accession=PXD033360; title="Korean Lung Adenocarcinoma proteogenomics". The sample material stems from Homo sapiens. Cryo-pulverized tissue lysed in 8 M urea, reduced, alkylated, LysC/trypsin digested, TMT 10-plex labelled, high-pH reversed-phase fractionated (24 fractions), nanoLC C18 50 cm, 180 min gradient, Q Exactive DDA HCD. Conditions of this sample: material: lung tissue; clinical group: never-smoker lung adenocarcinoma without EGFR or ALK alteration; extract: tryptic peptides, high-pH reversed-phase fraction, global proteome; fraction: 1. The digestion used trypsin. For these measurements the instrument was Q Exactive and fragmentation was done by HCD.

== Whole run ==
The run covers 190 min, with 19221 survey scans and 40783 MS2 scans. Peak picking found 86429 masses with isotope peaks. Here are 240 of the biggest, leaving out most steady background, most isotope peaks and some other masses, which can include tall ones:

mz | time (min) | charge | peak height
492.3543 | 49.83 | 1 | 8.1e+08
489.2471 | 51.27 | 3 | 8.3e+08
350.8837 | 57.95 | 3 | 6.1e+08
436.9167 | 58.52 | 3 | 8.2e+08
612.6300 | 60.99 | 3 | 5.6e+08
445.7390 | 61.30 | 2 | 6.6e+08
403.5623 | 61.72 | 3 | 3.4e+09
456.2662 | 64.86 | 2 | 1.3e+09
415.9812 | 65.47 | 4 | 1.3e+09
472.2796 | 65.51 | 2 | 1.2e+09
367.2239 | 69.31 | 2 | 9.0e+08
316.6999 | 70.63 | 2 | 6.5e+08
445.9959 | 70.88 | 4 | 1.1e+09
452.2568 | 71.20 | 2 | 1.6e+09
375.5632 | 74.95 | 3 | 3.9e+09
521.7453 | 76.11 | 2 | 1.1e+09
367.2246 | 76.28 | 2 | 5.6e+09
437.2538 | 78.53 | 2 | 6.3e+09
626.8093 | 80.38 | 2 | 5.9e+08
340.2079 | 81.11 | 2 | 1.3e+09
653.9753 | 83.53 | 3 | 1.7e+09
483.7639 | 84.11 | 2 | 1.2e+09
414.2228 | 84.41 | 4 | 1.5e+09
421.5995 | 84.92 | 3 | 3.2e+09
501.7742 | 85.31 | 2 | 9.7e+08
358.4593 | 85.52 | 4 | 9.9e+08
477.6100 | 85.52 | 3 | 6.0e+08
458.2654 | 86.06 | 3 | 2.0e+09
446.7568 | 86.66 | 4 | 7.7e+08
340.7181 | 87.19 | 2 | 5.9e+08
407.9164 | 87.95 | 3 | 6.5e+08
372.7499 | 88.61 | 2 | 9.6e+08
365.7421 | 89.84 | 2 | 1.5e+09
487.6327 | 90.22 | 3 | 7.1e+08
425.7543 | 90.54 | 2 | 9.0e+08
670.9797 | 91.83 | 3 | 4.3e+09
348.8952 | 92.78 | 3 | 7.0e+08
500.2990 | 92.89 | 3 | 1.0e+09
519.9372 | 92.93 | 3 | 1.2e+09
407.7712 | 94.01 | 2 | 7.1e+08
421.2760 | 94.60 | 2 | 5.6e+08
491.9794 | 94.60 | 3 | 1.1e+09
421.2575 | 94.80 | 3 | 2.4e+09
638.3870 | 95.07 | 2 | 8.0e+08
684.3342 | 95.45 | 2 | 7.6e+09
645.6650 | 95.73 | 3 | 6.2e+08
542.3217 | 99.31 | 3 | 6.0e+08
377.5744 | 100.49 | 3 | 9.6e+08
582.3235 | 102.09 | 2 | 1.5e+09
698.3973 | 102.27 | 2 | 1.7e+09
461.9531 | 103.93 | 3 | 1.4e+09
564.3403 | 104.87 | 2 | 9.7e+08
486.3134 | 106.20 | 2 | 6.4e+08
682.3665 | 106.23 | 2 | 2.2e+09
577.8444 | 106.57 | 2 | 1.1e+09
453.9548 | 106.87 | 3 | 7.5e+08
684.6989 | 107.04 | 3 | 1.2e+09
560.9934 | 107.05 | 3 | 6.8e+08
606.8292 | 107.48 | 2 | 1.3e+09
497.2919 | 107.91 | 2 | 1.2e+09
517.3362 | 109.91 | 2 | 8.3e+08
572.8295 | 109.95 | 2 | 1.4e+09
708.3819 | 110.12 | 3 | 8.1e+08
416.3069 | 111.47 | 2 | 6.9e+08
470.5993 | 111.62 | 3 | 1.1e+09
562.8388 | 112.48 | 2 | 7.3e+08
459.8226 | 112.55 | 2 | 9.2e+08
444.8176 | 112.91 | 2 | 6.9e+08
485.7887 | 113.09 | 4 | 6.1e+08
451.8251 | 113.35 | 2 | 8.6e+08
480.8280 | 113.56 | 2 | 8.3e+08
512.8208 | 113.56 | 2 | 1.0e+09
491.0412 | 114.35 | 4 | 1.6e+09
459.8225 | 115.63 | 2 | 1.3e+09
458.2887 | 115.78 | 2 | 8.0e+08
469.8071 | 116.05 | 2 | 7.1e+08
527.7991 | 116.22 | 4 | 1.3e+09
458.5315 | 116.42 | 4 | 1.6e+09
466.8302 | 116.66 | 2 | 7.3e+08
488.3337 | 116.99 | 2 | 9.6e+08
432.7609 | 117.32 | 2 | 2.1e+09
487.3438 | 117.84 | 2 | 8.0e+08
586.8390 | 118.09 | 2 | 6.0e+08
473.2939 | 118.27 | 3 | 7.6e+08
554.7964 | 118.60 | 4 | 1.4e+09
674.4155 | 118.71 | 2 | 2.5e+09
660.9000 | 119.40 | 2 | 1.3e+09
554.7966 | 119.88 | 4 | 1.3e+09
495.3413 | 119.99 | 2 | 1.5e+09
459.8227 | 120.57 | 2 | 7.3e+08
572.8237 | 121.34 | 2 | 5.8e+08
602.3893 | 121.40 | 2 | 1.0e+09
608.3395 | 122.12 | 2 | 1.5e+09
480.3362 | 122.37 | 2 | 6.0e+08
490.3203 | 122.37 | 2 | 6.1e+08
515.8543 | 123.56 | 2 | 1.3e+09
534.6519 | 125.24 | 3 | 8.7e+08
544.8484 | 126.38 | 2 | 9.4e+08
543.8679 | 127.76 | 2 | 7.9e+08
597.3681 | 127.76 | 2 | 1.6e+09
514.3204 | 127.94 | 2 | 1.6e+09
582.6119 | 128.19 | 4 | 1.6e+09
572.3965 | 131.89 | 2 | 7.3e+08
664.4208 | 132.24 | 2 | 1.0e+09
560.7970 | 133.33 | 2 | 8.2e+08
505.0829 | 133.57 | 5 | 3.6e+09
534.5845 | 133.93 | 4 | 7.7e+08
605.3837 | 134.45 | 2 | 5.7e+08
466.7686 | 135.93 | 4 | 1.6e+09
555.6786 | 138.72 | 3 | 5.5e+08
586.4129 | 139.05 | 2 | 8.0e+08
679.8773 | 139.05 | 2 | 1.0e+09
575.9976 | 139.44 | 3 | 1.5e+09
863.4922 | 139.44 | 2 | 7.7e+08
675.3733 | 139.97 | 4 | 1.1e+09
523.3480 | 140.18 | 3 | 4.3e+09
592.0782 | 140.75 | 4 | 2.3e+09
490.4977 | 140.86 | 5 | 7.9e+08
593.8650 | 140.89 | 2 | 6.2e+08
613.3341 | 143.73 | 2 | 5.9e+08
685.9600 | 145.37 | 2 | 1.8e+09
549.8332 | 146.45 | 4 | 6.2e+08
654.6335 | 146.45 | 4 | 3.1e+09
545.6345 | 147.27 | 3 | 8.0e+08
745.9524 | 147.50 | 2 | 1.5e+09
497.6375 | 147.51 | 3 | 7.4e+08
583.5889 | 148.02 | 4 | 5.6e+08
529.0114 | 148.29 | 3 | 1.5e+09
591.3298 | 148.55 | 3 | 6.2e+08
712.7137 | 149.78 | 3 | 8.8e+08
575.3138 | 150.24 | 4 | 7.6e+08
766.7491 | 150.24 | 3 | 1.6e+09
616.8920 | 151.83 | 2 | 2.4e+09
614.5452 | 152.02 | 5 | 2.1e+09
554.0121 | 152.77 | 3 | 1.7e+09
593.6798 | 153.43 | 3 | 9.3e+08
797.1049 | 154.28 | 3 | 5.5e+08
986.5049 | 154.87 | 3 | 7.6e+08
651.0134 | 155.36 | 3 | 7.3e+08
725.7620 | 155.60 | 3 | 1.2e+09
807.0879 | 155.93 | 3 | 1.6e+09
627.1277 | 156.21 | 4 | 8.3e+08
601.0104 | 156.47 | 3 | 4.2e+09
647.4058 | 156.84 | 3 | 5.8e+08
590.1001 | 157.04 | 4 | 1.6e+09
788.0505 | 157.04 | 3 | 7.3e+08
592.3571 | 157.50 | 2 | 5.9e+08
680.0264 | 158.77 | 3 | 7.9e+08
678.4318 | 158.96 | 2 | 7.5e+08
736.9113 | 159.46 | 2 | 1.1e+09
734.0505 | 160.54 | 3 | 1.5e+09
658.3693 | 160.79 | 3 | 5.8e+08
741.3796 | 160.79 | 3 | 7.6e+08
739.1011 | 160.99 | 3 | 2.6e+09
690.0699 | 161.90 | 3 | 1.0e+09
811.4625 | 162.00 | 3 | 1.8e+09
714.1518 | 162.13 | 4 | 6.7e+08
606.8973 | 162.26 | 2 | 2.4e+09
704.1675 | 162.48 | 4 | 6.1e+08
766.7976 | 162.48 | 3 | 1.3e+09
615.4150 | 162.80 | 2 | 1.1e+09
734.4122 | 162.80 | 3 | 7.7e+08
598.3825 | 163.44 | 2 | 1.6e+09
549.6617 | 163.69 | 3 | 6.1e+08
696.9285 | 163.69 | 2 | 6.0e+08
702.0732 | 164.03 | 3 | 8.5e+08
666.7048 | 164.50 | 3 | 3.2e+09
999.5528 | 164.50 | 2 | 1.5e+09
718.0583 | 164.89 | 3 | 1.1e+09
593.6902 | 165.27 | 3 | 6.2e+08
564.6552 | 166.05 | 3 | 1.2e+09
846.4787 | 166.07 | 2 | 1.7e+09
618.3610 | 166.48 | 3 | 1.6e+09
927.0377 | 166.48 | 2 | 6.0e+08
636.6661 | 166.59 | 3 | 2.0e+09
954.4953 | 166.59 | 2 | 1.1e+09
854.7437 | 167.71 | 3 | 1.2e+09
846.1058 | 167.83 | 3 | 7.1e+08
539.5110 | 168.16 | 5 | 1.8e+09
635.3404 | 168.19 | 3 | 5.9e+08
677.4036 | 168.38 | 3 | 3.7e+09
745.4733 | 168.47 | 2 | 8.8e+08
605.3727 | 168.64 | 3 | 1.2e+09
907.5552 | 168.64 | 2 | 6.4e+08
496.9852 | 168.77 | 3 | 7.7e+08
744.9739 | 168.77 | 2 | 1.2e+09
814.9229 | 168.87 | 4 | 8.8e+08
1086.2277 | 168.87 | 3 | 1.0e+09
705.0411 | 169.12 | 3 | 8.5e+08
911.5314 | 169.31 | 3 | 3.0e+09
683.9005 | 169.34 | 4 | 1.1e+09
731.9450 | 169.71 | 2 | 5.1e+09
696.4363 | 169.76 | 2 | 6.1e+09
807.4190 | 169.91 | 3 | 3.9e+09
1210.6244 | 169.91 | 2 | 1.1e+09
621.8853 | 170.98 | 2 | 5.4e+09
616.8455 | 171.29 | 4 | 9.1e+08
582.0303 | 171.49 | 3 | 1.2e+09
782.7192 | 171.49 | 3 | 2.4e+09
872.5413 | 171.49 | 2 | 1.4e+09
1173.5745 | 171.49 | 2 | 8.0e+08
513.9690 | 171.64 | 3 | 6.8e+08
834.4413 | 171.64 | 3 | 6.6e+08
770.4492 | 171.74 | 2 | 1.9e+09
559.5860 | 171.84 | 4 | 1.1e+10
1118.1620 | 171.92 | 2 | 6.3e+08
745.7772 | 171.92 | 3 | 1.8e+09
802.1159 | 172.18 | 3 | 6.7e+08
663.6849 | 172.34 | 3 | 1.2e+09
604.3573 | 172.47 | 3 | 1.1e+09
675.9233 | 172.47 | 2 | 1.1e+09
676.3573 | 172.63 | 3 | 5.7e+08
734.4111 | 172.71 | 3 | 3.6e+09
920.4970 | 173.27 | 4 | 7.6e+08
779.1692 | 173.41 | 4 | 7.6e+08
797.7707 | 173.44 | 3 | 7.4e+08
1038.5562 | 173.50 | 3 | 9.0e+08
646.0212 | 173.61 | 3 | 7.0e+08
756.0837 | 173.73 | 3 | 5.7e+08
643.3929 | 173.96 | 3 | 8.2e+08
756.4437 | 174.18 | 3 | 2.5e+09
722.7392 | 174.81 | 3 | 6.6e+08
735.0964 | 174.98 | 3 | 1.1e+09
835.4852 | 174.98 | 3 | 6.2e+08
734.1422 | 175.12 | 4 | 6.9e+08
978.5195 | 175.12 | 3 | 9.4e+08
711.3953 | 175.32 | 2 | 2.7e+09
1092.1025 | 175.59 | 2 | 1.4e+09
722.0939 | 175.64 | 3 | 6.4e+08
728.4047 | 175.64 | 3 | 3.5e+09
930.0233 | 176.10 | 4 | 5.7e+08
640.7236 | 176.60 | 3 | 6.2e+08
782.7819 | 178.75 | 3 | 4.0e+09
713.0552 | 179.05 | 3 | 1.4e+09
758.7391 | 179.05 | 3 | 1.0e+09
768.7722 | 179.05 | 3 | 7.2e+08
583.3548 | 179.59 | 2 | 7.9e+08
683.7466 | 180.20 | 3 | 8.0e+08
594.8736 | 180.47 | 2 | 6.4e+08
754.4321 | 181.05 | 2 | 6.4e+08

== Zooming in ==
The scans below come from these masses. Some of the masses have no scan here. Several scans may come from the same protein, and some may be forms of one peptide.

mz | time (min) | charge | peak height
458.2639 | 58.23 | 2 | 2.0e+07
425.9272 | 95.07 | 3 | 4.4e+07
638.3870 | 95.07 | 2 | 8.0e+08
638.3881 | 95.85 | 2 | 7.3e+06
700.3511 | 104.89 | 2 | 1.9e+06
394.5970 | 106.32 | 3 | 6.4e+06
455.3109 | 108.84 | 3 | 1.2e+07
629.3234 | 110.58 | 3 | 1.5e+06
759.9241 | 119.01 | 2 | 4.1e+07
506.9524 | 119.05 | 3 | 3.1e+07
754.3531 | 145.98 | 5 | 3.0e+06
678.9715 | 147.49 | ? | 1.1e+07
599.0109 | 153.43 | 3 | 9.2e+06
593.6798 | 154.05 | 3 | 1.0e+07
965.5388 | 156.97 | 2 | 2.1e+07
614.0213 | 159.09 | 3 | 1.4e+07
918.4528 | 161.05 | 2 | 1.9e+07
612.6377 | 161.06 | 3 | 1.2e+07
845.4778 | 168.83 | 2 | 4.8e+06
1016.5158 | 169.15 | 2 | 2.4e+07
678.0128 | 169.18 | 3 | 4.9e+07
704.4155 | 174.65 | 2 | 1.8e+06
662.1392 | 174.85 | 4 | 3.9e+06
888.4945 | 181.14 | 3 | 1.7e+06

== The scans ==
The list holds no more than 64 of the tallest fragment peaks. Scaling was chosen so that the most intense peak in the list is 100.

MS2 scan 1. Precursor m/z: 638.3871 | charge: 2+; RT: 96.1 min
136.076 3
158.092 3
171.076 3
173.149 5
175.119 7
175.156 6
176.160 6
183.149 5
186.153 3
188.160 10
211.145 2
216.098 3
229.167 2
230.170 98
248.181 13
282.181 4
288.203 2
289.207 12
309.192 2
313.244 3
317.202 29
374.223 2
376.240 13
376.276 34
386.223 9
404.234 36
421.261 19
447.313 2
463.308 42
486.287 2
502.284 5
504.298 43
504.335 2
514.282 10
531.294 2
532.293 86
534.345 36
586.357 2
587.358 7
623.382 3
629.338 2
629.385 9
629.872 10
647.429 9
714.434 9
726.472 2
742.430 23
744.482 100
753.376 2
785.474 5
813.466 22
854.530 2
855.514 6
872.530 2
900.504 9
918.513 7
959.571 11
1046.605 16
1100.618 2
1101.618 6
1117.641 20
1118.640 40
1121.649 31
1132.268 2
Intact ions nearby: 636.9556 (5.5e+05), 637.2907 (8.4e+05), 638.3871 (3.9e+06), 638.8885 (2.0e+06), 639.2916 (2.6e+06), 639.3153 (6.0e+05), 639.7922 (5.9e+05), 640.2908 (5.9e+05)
Call: [+229.1629]-SSQPLASK[+229.1629] 0.99
From: High mobility group protein HMG-I/HMG-Y (HMGA1, P17096)
Identified fragments:
y1: 376.276
y2: 463.308
y3: 534.345
y4: 647.429
y5: 744.482
y7: 959.571
b1: 317.202
b2: 404.234
b3: 532.293
b5: 742.430
b6: 813.466
b7: 900.504
y5-H2O: 726.472
y6-H2O: 854.530
y6-NH3: 855.514
b2-H2O: 386.223
b3-H2O: 514.282
a1: 289.207
a2: 376.240
a3: 504.298
a5: 714.434
a6: 785.474
p-H2O++: 629.385
p-NH3++: 629.872
int. PL-CO: 183.149
int. PL: 211.145
int. SQ: 216.098
int. PLA: 282.181
whole tag: 230.170

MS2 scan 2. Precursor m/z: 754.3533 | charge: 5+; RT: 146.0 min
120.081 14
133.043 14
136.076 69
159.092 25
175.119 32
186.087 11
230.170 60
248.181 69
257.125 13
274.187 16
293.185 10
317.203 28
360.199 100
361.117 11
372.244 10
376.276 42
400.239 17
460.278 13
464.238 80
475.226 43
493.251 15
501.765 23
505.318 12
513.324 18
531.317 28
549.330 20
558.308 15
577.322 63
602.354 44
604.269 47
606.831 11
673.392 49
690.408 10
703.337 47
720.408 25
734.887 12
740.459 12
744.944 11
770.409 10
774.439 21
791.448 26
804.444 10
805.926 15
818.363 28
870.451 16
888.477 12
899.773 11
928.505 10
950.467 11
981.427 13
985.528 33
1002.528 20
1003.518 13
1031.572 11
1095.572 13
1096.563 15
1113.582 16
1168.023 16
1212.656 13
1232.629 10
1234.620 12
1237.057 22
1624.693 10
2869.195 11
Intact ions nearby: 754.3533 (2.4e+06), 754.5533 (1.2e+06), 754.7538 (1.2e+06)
Call: [+229.1629]-SM[+15.9949]LLNYQHHWIVDNM[+15.9949]PVTWC[+57.0215]YDVEDGQR 0.98
From: Transmembrane 9 superfamily member 2 (TM9SF2, Q99805)
Identified fragments:
y1: 175.119
y3: 360.199
y4: 475.226
y5: 604.269
y6: 703.337
y7: 818.363
y8: 981.427
y13: 1624.693
b1: 317.203
b2: 464.238
b3: 577.322
b4: 690.408
b5: 804.444
b7: 1095.572
b8: 1232.629
b2-CH4SO: 400.239
b3-CH4SO: 513.324
b7-CH4SO: 1031.572
a3: 549.330
int. GQ: 186.087
immonium C(cam): 133.043
immonium Y: 136.076
immonium W: 159.092
whole tag: 230.170

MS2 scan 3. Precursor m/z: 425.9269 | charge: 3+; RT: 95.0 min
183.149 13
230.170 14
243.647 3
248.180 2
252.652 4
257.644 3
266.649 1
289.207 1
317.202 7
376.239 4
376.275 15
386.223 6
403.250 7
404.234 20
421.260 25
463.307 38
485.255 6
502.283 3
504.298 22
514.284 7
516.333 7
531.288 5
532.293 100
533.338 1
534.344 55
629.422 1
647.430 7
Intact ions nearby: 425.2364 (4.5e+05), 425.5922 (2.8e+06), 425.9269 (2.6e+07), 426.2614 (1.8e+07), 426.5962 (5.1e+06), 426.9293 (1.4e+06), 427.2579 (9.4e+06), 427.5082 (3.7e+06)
The same neutral mass as scan 1, at another charge. Shared peaks include scan 1's b1, b2, b3, y1, y2, y3 and y4.
Call: [+229.1629]-SSQPLASK[+229.1629] 0.99
From: High mobility group protein HMG-I/HMG-Y (HMGA1, P17096)
Identified fragments:
y1: 376.275
y2: 463.307
y3: 534.344
y4: 647.430
b1: 317.202
b2: 404.234
b3: 532.293
y3-H2O: 516.333
y4-H2O: 629.422
b2-H2O: 386.223
b3-H2O: 514.284
a1: 289.207
a2: 376.239
a3: 504.298
whole tag: 230.170

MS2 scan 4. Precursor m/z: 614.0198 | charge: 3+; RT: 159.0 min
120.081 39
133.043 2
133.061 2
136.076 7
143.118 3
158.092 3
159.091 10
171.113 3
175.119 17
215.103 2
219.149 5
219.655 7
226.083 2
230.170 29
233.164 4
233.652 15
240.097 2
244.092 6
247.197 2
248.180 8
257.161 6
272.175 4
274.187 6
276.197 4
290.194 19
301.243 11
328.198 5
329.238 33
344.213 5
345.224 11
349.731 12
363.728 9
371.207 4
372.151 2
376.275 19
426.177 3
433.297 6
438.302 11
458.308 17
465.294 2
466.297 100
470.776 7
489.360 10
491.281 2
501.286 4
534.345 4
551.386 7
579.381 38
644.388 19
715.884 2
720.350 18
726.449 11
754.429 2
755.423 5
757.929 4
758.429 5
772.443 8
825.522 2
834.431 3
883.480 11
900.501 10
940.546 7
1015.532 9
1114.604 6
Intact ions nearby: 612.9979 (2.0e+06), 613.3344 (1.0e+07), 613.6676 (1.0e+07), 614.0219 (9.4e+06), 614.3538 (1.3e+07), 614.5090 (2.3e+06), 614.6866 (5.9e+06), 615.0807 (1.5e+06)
Call: [+229.1629]-VHLFVDQQWLAVR 0.99
From: Ectonucleotide pyrophosphatase/phosphodiesterase family member 3 (ENPP3, O14638)
Identified fragments:
y1: 175.119
y2: 274.187
y3: 345.224
y4: 458.308
y5: 644.388
y6: 772.443
y7: 900.501
y8: 1015.532
y9: 1114.604
b1: 329.238
b2: 466.297
b2++: 233.652
b3: 579.381
b3++: 290.194
b4: 726.449
b4++: 363.728
b5: 825.522
b6: 940.546
b6++: 470.776
y1-NH3: 158.092
y2-NH3: 257.161
y3-NH3: 328.198
y6-NH3: 755.423
y7-NH3: 883.480
a1: 301.243
a2: 438.302
a3: 551.386
int. AV-CO: 143.118
int. AV: 171.113
int. VD: 215.103
int. DQ: 244.092
int. WLA: 371.207
int. DQQ: 372.151
immonium F: 120.081
immonium W: 159.091
whole tag: 230.170

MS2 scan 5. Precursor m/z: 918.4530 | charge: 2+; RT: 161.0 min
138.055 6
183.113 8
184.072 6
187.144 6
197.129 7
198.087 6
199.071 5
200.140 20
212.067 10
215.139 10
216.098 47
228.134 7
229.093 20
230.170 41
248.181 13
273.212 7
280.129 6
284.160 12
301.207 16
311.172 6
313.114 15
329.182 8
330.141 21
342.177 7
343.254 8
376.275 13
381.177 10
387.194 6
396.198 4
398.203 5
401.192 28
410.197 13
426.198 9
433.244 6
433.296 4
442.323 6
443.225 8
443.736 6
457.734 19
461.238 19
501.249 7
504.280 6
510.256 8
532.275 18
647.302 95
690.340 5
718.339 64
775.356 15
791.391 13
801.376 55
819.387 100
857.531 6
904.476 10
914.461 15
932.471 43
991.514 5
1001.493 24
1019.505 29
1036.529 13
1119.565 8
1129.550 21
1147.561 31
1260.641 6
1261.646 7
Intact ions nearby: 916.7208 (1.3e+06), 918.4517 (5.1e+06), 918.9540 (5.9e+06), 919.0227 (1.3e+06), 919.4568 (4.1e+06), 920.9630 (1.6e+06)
Call: [+229.1629]-AC[+57.0215]ADATLSQITNNID 0.99
From: Guanine nucleotide-binding protein G(I)/G(S)/G(T) subunit beta-1 (GNB1, P62873)
Identified fragments:
b1: 301.207
b2: 461.238
b3: 532.275
b4: 647.302
b5: 718.339
b6: 819.387
b7: 932.471
b8: 1019.505
b9: 1147.561
b10: 1260.641
b2-H2O: 443.225
b6-H2O: 801.376
b7-H2O: 914.461
b8-H2O: 1001.493
b9-H2O: 1129.550
a1: 273.212
a2: 433.244
a3: 504.280
a5: 690.340
a6: 791.391
a7: 904.476
a8: 991.514
a9: 1119.565
int. TL-CO: 187.144
int. TL-H2O: 197.129
int. SQ-H2O: 198.087
int. NI-CO: 200.140
int. TL: 215.139
int. SQ: 216.098
int. NI: 228.134
int. NN: 229.093
int. LSQ-H2O: 311.172
int. LSQ: 329.182
int. TNN: 330.141
int. NNI: 342.177
whole tag: 230.170
b10 isotope: 1261.646

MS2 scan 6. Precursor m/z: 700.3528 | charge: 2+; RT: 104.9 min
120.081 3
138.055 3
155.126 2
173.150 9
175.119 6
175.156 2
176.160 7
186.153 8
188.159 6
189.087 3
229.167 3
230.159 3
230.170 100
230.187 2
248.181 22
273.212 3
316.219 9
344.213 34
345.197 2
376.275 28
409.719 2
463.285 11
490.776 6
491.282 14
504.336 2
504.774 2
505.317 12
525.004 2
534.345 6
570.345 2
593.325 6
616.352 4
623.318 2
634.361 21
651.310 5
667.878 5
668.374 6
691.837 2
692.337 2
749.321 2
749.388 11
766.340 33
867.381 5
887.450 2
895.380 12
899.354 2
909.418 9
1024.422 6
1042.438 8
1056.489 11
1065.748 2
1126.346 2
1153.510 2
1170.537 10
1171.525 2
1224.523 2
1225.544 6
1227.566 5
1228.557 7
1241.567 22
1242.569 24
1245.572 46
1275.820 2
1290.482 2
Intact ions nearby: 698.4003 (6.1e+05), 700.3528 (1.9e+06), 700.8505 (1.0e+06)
Call: [+229.1629]-NFC[+57.0215]DEEK[+229.1629] 0.99
From: Transmembrane 9 superfamily member 2 (TM9SF2, Q99805)
Identified fragments:
y1: 376.275
y2: 505.317
y3: 634.361
y4: 749.388
y5: 909.418
y6: 1056.489
b1: 344.213
b2: 491.282
b3: 651.310
b4: 766.340
b5: 895.380
b6: 1024.422
y3-H2O: 616.352
a1: 316.219
a2: 463.285
a3: 623.318
a5: 867.381
p-NH3++: 691.837
immonium F: 120.081
whole tag: 230.170
p-NH3++ isotope: 692.337

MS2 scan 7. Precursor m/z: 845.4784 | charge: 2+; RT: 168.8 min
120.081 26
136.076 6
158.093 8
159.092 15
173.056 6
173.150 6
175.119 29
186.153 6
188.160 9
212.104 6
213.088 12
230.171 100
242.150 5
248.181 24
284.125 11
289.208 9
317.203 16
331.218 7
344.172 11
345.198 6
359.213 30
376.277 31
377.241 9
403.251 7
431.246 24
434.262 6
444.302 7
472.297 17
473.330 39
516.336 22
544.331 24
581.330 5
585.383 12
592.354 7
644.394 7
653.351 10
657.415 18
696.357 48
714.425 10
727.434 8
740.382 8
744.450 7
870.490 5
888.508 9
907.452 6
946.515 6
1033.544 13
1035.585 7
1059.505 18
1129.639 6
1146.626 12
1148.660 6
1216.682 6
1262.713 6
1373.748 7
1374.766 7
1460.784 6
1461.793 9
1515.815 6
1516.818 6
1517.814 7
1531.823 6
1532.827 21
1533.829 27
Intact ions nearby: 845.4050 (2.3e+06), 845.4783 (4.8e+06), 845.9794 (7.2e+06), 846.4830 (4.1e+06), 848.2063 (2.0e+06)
Call: [+229.1629]-SNLLSGSLQSLWR 0.99
From: Peroxiredoxin-like 2C (PRXL2C, Q7RTV5)
Identified fragments:
y1: 175.119
y8: 946.515
y9: 1033.544
y10: 1146.626
y12: 1373.748
b1: 317.203
b2: 431.246
b3: 544.331
b4: 657.415
b5: 744.450
b7: 888.508
b9: 1129.639
b10: 1216.682
b12: 1515.815
y1-NH3: 158.093
y2-NH3: 344.172
b7-H2O: 870.490
a1: 289.208
a2: 403.251
a3: 516.336
immonium W: 159.092
whole tag: 230.171
b12 isotope: 1516.818
b12 2nd isotope: 1517.814

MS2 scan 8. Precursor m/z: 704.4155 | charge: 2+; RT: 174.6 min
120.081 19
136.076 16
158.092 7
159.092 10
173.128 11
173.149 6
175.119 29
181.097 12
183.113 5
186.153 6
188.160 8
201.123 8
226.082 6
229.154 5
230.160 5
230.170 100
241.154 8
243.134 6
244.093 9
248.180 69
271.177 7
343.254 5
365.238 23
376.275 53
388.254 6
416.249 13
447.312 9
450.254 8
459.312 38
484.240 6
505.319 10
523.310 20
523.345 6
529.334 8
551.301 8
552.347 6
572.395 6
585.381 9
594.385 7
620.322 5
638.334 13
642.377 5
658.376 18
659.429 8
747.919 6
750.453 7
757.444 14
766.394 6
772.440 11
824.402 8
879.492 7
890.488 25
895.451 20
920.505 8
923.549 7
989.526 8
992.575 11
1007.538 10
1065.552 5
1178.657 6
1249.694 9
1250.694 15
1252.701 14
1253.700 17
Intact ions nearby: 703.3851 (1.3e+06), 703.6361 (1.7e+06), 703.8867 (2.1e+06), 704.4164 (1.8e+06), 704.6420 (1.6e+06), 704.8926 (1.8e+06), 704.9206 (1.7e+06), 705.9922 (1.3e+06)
Call: [+229.1629]-WIEVYSLLR 0.99
From: Lysine-specific demethylase 3A (KDM3A, Q9Y4C1)
Identified fragments:
y1: 175.119
y6: 750.453
y7: 879.492
y8: 992.575
b1: 416.249
b2: 529.334
b3: 658.376
b4: 757.444
b5: 920.505
b6: 1007.538
y1-NH3: 158.092
y2-NH3: 271.177
b6-H2O: 989.526
a1: 388.254
immonium Y: 136.076
immonium W: 159.092
whole tag: 230.170

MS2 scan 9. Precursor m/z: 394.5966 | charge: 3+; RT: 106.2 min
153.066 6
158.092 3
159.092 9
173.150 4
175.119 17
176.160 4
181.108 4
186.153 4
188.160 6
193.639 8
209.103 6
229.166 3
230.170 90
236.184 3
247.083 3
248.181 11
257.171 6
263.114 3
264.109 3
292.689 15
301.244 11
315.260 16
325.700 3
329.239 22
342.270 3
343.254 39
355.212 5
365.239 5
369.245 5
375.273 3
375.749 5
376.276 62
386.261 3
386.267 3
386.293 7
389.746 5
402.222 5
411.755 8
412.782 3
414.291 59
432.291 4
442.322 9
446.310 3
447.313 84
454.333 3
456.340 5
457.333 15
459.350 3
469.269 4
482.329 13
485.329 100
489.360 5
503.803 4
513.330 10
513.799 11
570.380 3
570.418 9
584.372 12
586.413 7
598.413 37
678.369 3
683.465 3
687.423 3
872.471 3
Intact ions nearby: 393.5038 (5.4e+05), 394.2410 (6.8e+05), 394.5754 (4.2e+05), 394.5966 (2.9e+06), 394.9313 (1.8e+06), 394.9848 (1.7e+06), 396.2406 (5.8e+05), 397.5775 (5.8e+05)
Call: [+229.1629]-LAALHAK[+229.1629] 0.99
From: Coiled-coil and C2 domain-containing protein 1A (CC2D1A, Q6P1N0)
Identified fragments:
y1: 376.276
y2: 447.313
y3: 584.372
y3++: 292.689
b1: 343.254
b2: 414.291
b3: 485.329
b4: 598.413
y6-NH3++: 411.755
a1: 315.260
a2: 386.293
a3: 457.333
a4: 570.418
int. HA-CO: 181.108
int. HA: 209.103
whole tag: 230.170

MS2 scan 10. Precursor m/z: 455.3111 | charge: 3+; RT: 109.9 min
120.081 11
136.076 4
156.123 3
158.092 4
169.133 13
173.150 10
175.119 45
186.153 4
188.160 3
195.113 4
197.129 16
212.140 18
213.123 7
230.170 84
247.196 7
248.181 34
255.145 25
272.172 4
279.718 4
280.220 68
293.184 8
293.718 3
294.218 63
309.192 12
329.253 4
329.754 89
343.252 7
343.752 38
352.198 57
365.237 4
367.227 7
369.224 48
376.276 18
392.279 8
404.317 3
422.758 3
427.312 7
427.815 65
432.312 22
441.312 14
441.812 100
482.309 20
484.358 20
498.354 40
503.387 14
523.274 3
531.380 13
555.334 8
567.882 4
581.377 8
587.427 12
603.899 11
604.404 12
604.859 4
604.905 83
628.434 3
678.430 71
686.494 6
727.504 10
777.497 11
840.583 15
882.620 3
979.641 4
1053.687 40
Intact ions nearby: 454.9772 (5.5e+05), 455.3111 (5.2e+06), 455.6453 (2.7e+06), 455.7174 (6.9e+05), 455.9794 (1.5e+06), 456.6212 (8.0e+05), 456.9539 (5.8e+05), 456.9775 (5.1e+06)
Call: [+229.1629]-K[+229.1629]VPVIPPR 0.99
From: Prolargin (PRELP, P51888)
Identified fragments:
y1: 175.119
y2: 272.172
y3: 369.224
y4: 482.309
y5: 581.377
y6: 678.430
y7: 777.497
b1: 587.427
b1++: 294.218
b2: 686.494
b2++: 343.752
b3++: 392.279
b4: 882.620
b4++: 441.812
b5++: 498.354
y1-NH3: 158.092
y2-NH3: 255.145
y3-NH3: 352.198
int. VP-CO: 169.133
int. PP: 195.113
int. VP: 197.129
whole tag: 230.170

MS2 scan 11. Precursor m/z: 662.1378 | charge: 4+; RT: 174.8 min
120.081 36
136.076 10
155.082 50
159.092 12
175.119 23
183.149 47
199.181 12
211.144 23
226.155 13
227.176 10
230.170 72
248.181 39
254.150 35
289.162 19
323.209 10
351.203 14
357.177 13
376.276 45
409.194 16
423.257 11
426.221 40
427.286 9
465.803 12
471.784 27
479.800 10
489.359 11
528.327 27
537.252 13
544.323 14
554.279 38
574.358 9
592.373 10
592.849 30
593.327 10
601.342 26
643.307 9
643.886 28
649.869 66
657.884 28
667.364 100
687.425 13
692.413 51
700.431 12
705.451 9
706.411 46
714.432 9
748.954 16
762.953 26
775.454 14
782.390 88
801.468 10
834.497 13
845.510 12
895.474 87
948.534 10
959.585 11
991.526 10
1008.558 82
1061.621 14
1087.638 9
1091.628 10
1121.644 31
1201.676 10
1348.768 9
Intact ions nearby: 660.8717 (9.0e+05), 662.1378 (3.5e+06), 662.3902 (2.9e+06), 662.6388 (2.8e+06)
Call: IPPGVFSK[+229.1629]LENLLLLDLQHNR 0.99
From: Prolargin (PRELP, P51888)
Identified fragments:
y1: 175.119
y2: 289.162
y3: 426.221
y4: 554.279
y5: 667.364
y6: 782.390
y7: 895.474
y8: 1008.558
y9: 1121.644
y11: 1348.768
y16++: 1091.628
b2: 211.144
b8++: 528.327
b11++: 706.411
b12++: 762.953
y3-NH3: 409.194
y4-NH3: 537.252
y8-NH3: 991.526
a2: 183.149
p-NH3++++: 657.884
int. PG: 155.082
int. LL-CO: 199.181
int. LL: 227.176
int. PGV: 254.150
int. PPGV: 351.203
int. LEN: 357.177
int. SK[+229.1629]LE: 687.425
int. FSK[+229.1629]L: 705.451
int. K[+229.1629]LEN: 714.432
int. PGVFSK[+229.1629]: 845.510
immonium F: 120.081
whole tag: 230.170

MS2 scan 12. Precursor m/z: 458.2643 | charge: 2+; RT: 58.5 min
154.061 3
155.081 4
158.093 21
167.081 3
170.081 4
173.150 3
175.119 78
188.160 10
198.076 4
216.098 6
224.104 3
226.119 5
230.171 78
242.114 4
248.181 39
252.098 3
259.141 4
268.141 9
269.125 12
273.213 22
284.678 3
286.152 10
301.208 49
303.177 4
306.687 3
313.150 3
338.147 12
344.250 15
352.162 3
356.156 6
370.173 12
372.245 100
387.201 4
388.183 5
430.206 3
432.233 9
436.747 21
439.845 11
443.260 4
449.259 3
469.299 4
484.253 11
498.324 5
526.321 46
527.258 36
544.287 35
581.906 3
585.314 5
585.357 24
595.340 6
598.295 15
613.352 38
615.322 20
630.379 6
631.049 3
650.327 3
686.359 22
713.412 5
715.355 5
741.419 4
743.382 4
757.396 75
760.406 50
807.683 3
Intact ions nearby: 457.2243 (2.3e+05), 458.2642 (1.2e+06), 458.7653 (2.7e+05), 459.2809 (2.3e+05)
Call: [+229.1629]-AAPGSQR 0.99
From: Dolichyl-diphosphooligosaccharide--protein glycosyltransferase 48 kDa subunit (DDOST, P39656) (or a close relative)
Identified fragments:
y1: 175.119
y2: 303.177
y5: 544.287
y6: 615.322
b1: 301.208
b2: 372.245
b3: 469.299
b4: 526.321
b5: 613.352
y1-NH3: 158.093
y2-NH3: 286.152
y4-NH3: 430.206
y5-NH3: 527.258
y6-NH3: 598.295
b5-H2O: 595.340
a1: 273.213
a2: 344.250
a4: 498.324
a5: 585.357
p-H2O++: 449.259
int. PG: 155.081
int. SQ: 216.098
int. PGS-H2O: 224.104
int. APG: 226.119
int. PGS: 242.114
int. APGS: 313.150
int. PGSQ: 370.173
whole tag: 230.171

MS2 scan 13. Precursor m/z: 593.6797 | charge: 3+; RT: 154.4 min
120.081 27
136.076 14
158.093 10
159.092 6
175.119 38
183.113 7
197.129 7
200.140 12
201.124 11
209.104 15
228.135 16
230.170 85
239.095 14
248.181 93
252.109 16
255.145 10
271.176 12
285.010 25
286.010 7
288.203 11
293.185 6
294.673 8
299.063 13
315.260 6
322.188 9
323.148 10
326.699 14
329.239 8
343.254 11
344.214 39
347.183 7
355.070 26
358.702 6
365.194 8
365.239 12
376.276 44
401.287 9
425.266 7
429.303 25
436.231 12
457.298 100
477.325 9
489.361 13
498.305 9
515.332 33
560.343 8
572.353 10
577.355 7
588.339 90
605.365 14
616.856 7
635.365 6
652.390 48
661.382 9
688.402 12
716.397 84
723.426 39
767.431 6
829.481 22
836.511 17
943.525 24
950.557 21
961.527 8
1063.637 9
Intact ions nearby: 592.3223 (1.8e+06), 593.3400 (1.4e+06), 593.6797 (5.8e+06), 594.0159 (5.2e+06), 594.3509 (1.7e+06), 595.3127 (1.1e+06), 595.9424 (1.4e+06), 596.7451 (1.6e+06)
Call: [+229.1629]-NLMQLNLAHNILR 0.99
From: Prolargin (PRELP, P51888)
Identified fragments:
y1: 175.119
y2: 288.203
y3: 401.287
y4: 515.332
y5: 652.390
y5++: 326.699
y6: 723.426
y7: 836.511
y8: 950.557
y9: 1063.637
b1: 344.214
b2: 457.298
b3: 588.339
b4: 716.397
b5: 829.481
b6: 943.525
y1-NH3: 158.093
y2-NH3: 271.176
y4-NH3: 498.305
y5-NH3: 635.365
a2: 429.303
a3: 560.343
a4: 688.402
int. LN-CO: 200.140
int. AH: 209.104
int. LN: 228.135
int. HN: 252.109
int. LAH: 322.188
int. AHN: 323.148
int. HNI: 365.194
int. NLAH: 436.231
whole tag: 230.170

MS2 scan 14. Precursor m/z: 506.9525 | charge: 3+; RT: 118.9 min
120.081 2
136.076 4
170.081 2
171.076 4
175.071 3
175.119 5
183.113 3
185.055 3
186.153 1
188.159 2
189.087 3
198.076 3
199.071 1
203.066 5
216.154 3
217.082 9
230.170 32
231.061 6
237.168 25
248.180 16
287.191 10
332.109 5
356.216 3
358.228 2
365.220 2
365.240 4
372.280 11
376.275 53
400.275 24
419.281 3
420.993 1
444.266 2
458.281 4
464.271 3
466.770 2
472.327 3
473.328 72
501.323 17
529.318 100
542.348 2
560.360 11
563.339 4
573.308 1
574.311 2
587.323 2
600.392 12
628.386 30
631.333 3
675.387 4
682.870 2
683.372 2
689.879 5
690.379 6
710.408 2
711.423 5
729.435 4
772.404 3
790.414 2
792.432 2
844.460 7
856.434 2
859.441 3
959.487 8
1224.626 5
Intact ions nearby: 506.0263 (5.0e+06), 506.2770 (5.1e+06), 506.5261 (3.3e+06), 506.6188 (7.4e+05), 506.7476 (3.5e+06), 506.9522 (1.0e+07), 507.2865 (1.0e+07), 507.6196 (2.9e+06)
Call: [+229.1629]-GLEVTDDSPK[+229.1629] 0.99
From: Alanine--tRNA ligase, cytoplasmic (AARS1, P49588)
Identified fragments:
y1: 376.275
y2: 473.328
y2++: 237.168
y3: 560.360
y4: 675.387
y5: 790.414
b1: 287.191
b2: 400.275
b3: 529.318
b4: 628.386
b5: 729.435
b6: 844.460
b7: 959.487
y3-H2O: 542.348
y5-H2O: 772.404
b5-H2O: 711.423
a2: 372.280
a3: 501.323
a4: 600.392
int. DS-CO: 175.071
int. DS-H2O: 185.055
int. TD-CO: 189.087
int. TD-H2O: 199.071
int. DS: 203.066
int. TD: 217.082
int. DD: 231.061
int. TDD: 332.109
whole tag: 230.170

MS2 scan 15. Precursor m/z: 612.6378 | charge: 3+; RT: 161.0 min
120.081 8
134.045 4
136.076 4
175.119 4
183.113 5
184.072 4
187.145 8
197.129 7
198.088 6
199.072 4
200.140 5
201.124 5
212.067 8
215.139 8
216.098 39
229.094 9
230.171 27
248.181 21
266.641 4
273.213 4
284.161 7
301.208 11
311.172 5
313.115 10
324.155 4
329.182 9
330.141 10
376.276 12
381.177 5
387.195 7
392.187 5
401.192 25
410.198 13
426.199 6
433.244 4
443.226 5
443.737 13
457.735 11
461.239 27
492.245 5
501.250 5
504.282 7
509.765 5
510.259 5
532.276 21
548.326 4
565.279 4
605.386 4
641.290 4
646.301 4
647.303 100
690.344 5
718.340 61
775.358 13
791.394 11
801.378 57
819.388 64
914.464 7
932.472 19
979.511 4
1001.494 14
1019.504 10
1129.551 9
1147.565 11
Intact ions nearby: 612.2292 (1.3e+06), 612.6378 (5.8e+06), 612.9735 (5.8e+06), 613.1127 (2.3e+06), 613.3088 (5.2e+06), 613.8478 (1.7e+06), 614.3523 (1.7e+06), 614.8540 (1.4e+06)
Same neutral mass as scan 5, at another charge and at about the same time. Recurring here: that scan's b2, b3, b4, b5, b6, b7, b8 and b9.
Call: [+229.1629]-AC[+57.0215]ADATLSQITNNID 0.99
From: Guanine nucleotide-binding protein G(I)/G(S)/G(T) subunit beta-1 (GNB1, P62873)
Identified fragments:
y1: 134.045
b1: 301.208
b2: 461.239
b3: 532.276
b4: 647.303
b5: 718.340
b6: 819.388
b7: 932.472
b8: 1019.504
b9: 1147.565
b2-H2O: 443.226
b6-H2O: 801.378
b7-H2O: 914.464
b8-H2O: 1001.494
b9-H2O: 1129.551
a1: 273.213
a2: 433.244
a3: 504.282
a5: 690.344
a6: 791.394
int. LS-H2O: 183.113
int. TL-CO: 187.145
int. TL-H2O: 197.129
int. SQ-H2O: 198.088
int. LS: 201.124
int. TL: 215.139
int. SQ: 216.098
int. NN: 229.094
int. LSQ-H2O: 311.172
int. LSQ: 329.182
int. TNN: 330.141
whole tag: 230.171

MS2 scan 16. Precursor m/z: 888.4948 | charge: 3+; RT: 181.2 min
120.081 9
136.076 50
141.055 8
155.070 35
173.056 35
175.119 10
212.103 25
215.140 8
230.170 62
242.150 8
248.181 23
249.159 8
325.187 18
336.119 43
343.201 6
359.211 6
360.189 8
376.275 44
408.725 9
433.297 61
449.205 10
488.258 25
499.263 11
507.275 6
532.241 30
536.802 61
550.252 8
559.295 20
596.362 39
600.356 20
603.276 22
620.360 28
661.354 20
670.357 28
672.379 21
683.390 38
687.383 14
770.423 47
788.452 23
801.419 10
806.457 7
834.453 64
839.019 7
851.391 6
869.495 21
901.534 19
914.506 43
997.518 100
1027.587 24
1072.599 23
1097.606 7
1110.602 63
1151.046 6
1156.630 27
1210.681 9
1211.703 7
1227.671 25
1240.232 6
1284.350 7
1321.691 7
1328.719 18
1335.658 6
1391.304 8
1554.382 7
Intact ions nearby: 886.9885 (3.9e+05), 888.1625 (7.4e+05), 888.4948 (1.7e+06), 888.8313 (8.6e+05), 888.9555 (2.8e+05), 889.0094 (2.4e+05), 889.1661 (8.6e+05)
Call: [+229.1629]-QLESFYIQTLLDIVSSYGK[+229.1629] via the M+1 peak 0.99
From: Beta-hexosaminidase subunit alpha (HEXA, P06865)
Identified fragments:
y1: 376.275
y2: 433.297
y3: 596.362
y4: 683.390
y5: 770.423
y6: 869.495
y8: 1097.606
y9: 1210.681
b3: 600.356
b4: 687.383
b5: 834.453
b6: 997.518
b7: 1110.602
b4-NH3: 670.357
b9-H2O: 1321.691
a5: 806.457
int. TL: 215.140
int. IQ: 242.150
immonium F: 120.081
immonium Y: 136.076
whole tag: 230.170

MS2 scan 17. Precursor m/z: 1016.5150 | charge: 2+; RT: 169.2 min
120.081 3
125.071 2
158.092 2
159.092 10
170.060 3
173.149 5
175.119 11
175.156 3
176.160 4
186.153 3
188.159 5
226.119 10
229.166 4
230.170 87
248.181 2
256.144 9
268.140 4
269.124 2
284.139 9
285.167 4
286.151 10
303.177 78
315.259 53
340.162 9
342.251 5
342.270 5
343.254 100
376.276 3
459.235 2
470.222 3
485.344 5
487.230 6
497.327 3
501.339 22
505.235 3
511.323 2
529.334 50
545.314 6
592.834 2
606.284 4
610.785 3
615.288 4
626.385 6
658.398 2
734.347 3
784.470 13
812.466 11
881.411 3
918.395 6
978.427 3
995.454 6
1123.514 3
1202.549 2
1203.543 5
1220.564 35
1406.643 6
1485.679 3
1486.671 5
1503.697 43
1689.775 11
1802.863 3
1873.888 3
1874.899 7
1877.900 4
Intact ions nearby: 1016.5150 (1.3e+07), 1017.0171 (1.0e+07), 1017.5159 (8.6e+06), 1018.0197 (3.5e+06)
Call: [+229.1629]-LWPWPQNFQTSDQR 0.99
From: Beta-hexosaminidase subunit alpha (HEXA, P06865)
Identified fragments:
y1: 175.119
y2: 303.177
y4: 505.235
y5: 606.284
y6: 734.347
y7: 881.411
y8: 995.454
y9: 1123.514
y10: 1220.564
y10++: 610.785
y11: 1406.643
y12: 1503.697
y13: 1689.775
b1: 343.254
b2: 529.334
b3: 626.385
b4: 812.466
y1-NH3: 158.092
y2-H2O: 285.167
y2-NH3: 286.151
y4-H2O: 487.230
y8-NH3: 978.427
y10-H2O: 1202.549
y10-NH3: 1203.543
y12-H2O: 1485.679
y12-NH3: 1486.671
b2-H2O: 511.323
a1: 315.259
a2: 501.339
a4: 784.470
int. PQ: 226.119
int. WP-CO: 256.144
int. WP: 284.139
int. PQN: 340.162
int. WPW: 470.222
int. PQNFQ: 615.288
immonium F: 120.081
immonium W: 159.092
whole tag: 230.170

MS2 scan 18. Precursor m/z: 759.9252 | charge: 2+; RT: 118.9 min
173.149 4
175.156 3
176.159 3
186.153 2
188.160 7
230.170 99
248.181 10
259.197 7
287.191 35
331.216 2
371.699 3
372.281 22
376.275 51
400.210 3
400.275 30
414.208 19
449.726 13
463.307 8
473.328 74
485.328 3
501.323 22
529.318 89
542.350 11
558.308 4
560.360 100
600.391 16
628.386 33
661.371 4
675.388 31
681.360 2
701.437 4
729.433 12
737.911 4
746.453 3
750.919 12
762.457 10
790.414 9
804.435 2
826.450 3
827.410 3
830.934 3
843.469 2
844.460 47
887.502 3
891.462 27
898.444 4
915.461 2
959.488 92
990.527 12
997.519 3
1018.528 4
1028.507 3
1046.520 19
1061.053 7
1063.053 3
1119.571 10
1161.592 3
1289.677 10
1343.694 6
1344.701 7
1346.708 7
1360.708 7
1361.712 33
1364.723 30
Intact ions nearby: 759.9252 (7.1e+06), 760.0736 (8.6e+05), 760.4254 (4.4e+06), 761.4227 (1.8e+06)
Same neutral mass as scan 14, at another charge and at about the same time. The peaks in common include scan 14's b5, b6, b7, y1, y2, y3, y4 and y5.
Call: [+229.1629]-GLEVTDDSPK[+229.1629] 0.99
From: Alanine--tRNA ligase, cytoplasmic (AARS1, P49588)
Identified fragments:
y1: 376.275
y2: 473.328
y3: 560.360
y4: 675.388
y5: 790.414
y6: 891.462
y7: 990.527
y8: 1119.571
b1: 287.191
b2: 400.275
b3: 529.318
b4: 628.386
b5: 729.433
b6: 844.460
b7: 959.488
b8: 1046.520
y3-H2O: 542.350
b6-H2O: 826.450
b8-H2O: 1028.507
a1: 259.197
a2: 372.281
a3: 501.323
a4: 600.391
a5: 701.437
a8: 1018.528
p-H2O++: 750.919
whole tag: 230.170

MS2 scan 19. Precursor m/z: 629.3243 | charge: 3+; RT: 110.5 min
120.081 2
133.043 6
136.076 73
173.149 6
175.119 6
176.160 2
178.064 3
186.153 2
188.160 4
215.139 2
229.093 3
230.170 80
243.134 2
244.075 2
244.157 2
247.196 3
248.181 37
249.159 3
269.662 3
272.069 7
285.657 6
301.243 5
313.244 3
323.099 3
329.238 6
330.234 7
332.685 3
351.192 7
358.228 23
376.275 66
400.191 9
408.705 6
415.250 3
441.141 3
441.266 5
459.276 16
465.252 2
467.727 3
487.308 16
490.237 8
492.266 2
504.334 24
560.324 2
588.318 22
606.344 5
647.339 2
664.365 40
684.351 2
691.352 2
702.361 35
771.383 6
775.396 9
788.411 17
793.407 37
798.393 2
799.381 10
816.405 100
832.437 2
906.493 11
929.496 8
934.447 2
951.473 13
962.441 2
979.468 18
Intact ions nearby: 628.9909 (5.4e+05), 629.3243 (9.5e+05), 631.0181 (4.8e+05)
Call: [+229.1629]-QTENNYLEC[+57.0215]QK[+229.1629] via the M+1 peak 0.99
From: SH3 domain-containing protein 19 (SH3D19, Q5HYK7)
Identified fragments:
y1: 376.275
y2: 504.334
y3: 664.365
y3++: 332.685
y4: 793.407
y5: 906.493
b1: 358.228
b2: 459.276
b3: 588.318
b4: 702.361
b5: 816.405
b6: 979.468
y2-NH3: 487.308
y2-NH3++: 244.157
y3-NH3: 647.339
y4-H2O: 775.396
b2-H2O: 441.266
b4-H2O: 684.351
b5-H2O: 798.393
b5-NH3: 799.381
b6-NH3: 962.441
a1: 330.234
a3: 560.324
a5: 788.411
a6: 951.473
int. LE-CO: 215.139
int. NN: 229.093
int. LE: 243.134
immonium C(cam): 133.043
immonium Y: 136.076
whole tag: 230.170

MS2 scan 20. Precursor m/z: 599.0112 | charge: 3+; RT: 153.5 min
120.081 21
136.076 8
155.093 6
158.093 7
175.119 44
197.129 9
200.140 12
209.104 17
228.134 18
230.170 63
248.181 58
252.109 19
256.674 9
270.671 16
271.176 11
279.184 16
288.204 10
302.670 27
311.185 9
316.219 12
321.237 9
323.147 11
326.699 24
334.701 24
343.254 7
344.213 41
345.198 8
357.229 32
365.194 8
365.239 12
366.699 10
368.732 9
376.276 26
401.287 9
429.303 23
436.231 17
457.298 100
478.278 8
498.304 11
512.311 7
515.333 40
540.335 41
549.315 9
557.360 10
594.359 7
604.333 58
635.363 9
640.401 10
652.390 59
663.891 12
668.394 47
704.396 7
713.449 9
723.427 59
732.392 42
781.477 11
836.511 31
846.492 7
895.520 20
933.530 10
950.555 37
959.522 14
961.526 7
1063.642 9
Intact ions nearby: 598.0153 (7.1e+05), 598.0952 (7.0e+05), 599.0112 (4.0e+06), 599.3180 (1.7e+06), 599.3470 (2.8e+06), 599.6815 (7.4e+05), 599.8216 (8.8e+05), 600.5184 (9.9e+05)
Against scan 13, the neutral mass is about 15.99 Da heavier. Recurring here: scan 13's y3, y4, y5, y5++, y6, y7, y8 and y9. Shifted by that mass: that scan's b3 to 604.333, b4 to 732.392, b6 to 959.522.
Call: [+229.1629]-NLM[+15.9949]QLNLAHNILR 0.99
From: Prolargin (PRELP, P51888)
Identified fragments:
y1: 175.119
y2: 288.204
y3: 401.287
y4: 515.333
y5: 652.390
y5++: 326.699
y6: 723.427
y7: 836.511
y8: 950.555
y9: 1063.642
b1: 344.213
b2: 457.298
b3: 604.333
b4: 732.392
b6: 959.522
y1-NH3: 158.093
y2-NH3: 271.176
y4-NH3: 498.304
y5-NH3: 635.363
y8-NH3: 933.530
b3-CH4SO: 540.335
b4-CH4SO: 668.394
b5-CH4SO: 781.477
b6-CH4SO: 895.520
a1: 316.219
a2: 429.303
a4: 704.396
int. LN-CO: 200.140
int. AH: 209.104
int. LN: 228.134
int. HN: 252.109
int. AHN: 323.147
int. HNI: 365.194
int. NLAH: 436.231
int. HNIL: 478.278
whole tag: 230.170

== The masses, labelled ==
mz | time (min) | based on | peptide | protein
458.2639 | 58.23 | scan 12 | [+229.1629]-AAPGSQR | DDOST (or a close relative)
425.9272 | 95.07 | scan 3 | [+229.1629]-SSQPLASK[+229.1629] | HMGA1
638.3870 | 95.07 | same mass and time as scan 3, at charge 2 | [+229.1629]-SSQPLASK[+229.1629] | HMGA1
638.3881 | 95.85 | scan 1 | [+229.1629]-SSQPLASK[+229.1629] | HMGA1
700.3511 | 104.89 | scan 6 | [+229.1629]-NFC[+57.0215]DEEK[+229.1629] | TM9SF2
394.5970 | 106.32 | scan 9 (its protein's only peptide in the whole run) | [+229.1629]-LAALHAK[+229.1629] | CC2D1A (rests on one peptide)
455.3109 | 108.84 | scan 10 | [+229.1629]-K[+229.1629]VPVIPPR | PRELP
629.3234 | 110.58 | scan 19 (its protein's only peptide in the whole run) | [+229.1629]-QTENNYLEC[+57.0215]QK[+229.1629] via the M+1 peak | SH3D19 (rests on one peptide)
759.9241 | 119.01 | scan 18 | [+229.1629]-GLEVTDDSPK[+229.1629] | AARS1
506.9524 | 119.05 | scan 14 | [+229.1629]-GLEVTDDSPK[+229.1629] | AARS1
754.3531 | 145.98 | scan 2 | [+229.1629]-SM[+15.9949]LLNYQHHWIVDNM[+15.9949]PVTWC[+57.0215]YDVEDGQR | TM9SF2
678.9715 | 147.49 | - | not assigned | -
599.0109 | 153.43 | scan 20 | [+229.1629]-NLM[+15.9949]QLNLAHNILR | PRELP
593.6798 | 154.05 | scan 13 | [+229.1629]-NLMQLNLAHNILR | PRELP
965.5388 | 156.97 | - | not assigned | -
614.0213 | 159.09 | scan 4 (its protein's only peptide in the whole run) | [+229.1629]-VHLFVDQQWLAVR | ENPP3 (rests on one peptide)
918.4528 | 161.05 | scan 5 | [+229.1629]-AC[+57.0215]ADATLSQITNNID | GNB1
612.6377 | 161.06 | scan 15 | [+229.1629]-AC[+57.0215]ADATLSQITNNID | GNB1
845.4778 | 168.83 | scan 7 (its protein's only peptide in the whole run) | [+229.1629]-SNLLSGSLQSLWR | PRXL2C (rests on one peptide)
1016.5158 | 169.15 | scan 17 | [+229.1629]-LWPWPQNFQTSDQR | HEXA
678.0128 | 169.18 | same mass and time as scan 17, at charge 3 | [+229.1629]-LWPWPQNFQTSDQR | HEXA
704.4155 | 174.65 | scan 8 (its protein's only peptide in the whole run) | [+229.1629]-WIEVYSLLR | KDM3A (rests on one peptide)
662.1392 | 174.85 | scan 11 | IPPGVFSK[+229.1629]LENLLLLDLQHNR | PRELP
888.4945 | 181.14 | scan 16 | [+229.1629]-QLESFYIQTLLDIVSSYGK[+229.1629] via the M+1 peak | HEXA

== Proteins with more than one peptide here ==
- Scans 2 and 6: 2 peptides of Transmembrane 9 superfamily member 2 (TM9SF2, Q99805). These scans cover residues 45-51 and 145-172 of its 663 residues.
- Scans 10, 11, 13 and 20: 3 peptides of Prolargin (PRELP, P51888). These scans cover residues 96-103, 186-206 and 222-234 of its 382 residues.
- Scans 16 and 17: 2 peptides of Beta-hexosaminidase subunit alpha (HEXA, P06865). These scans cover residues 23-36 and 350-368 of its 529 residues.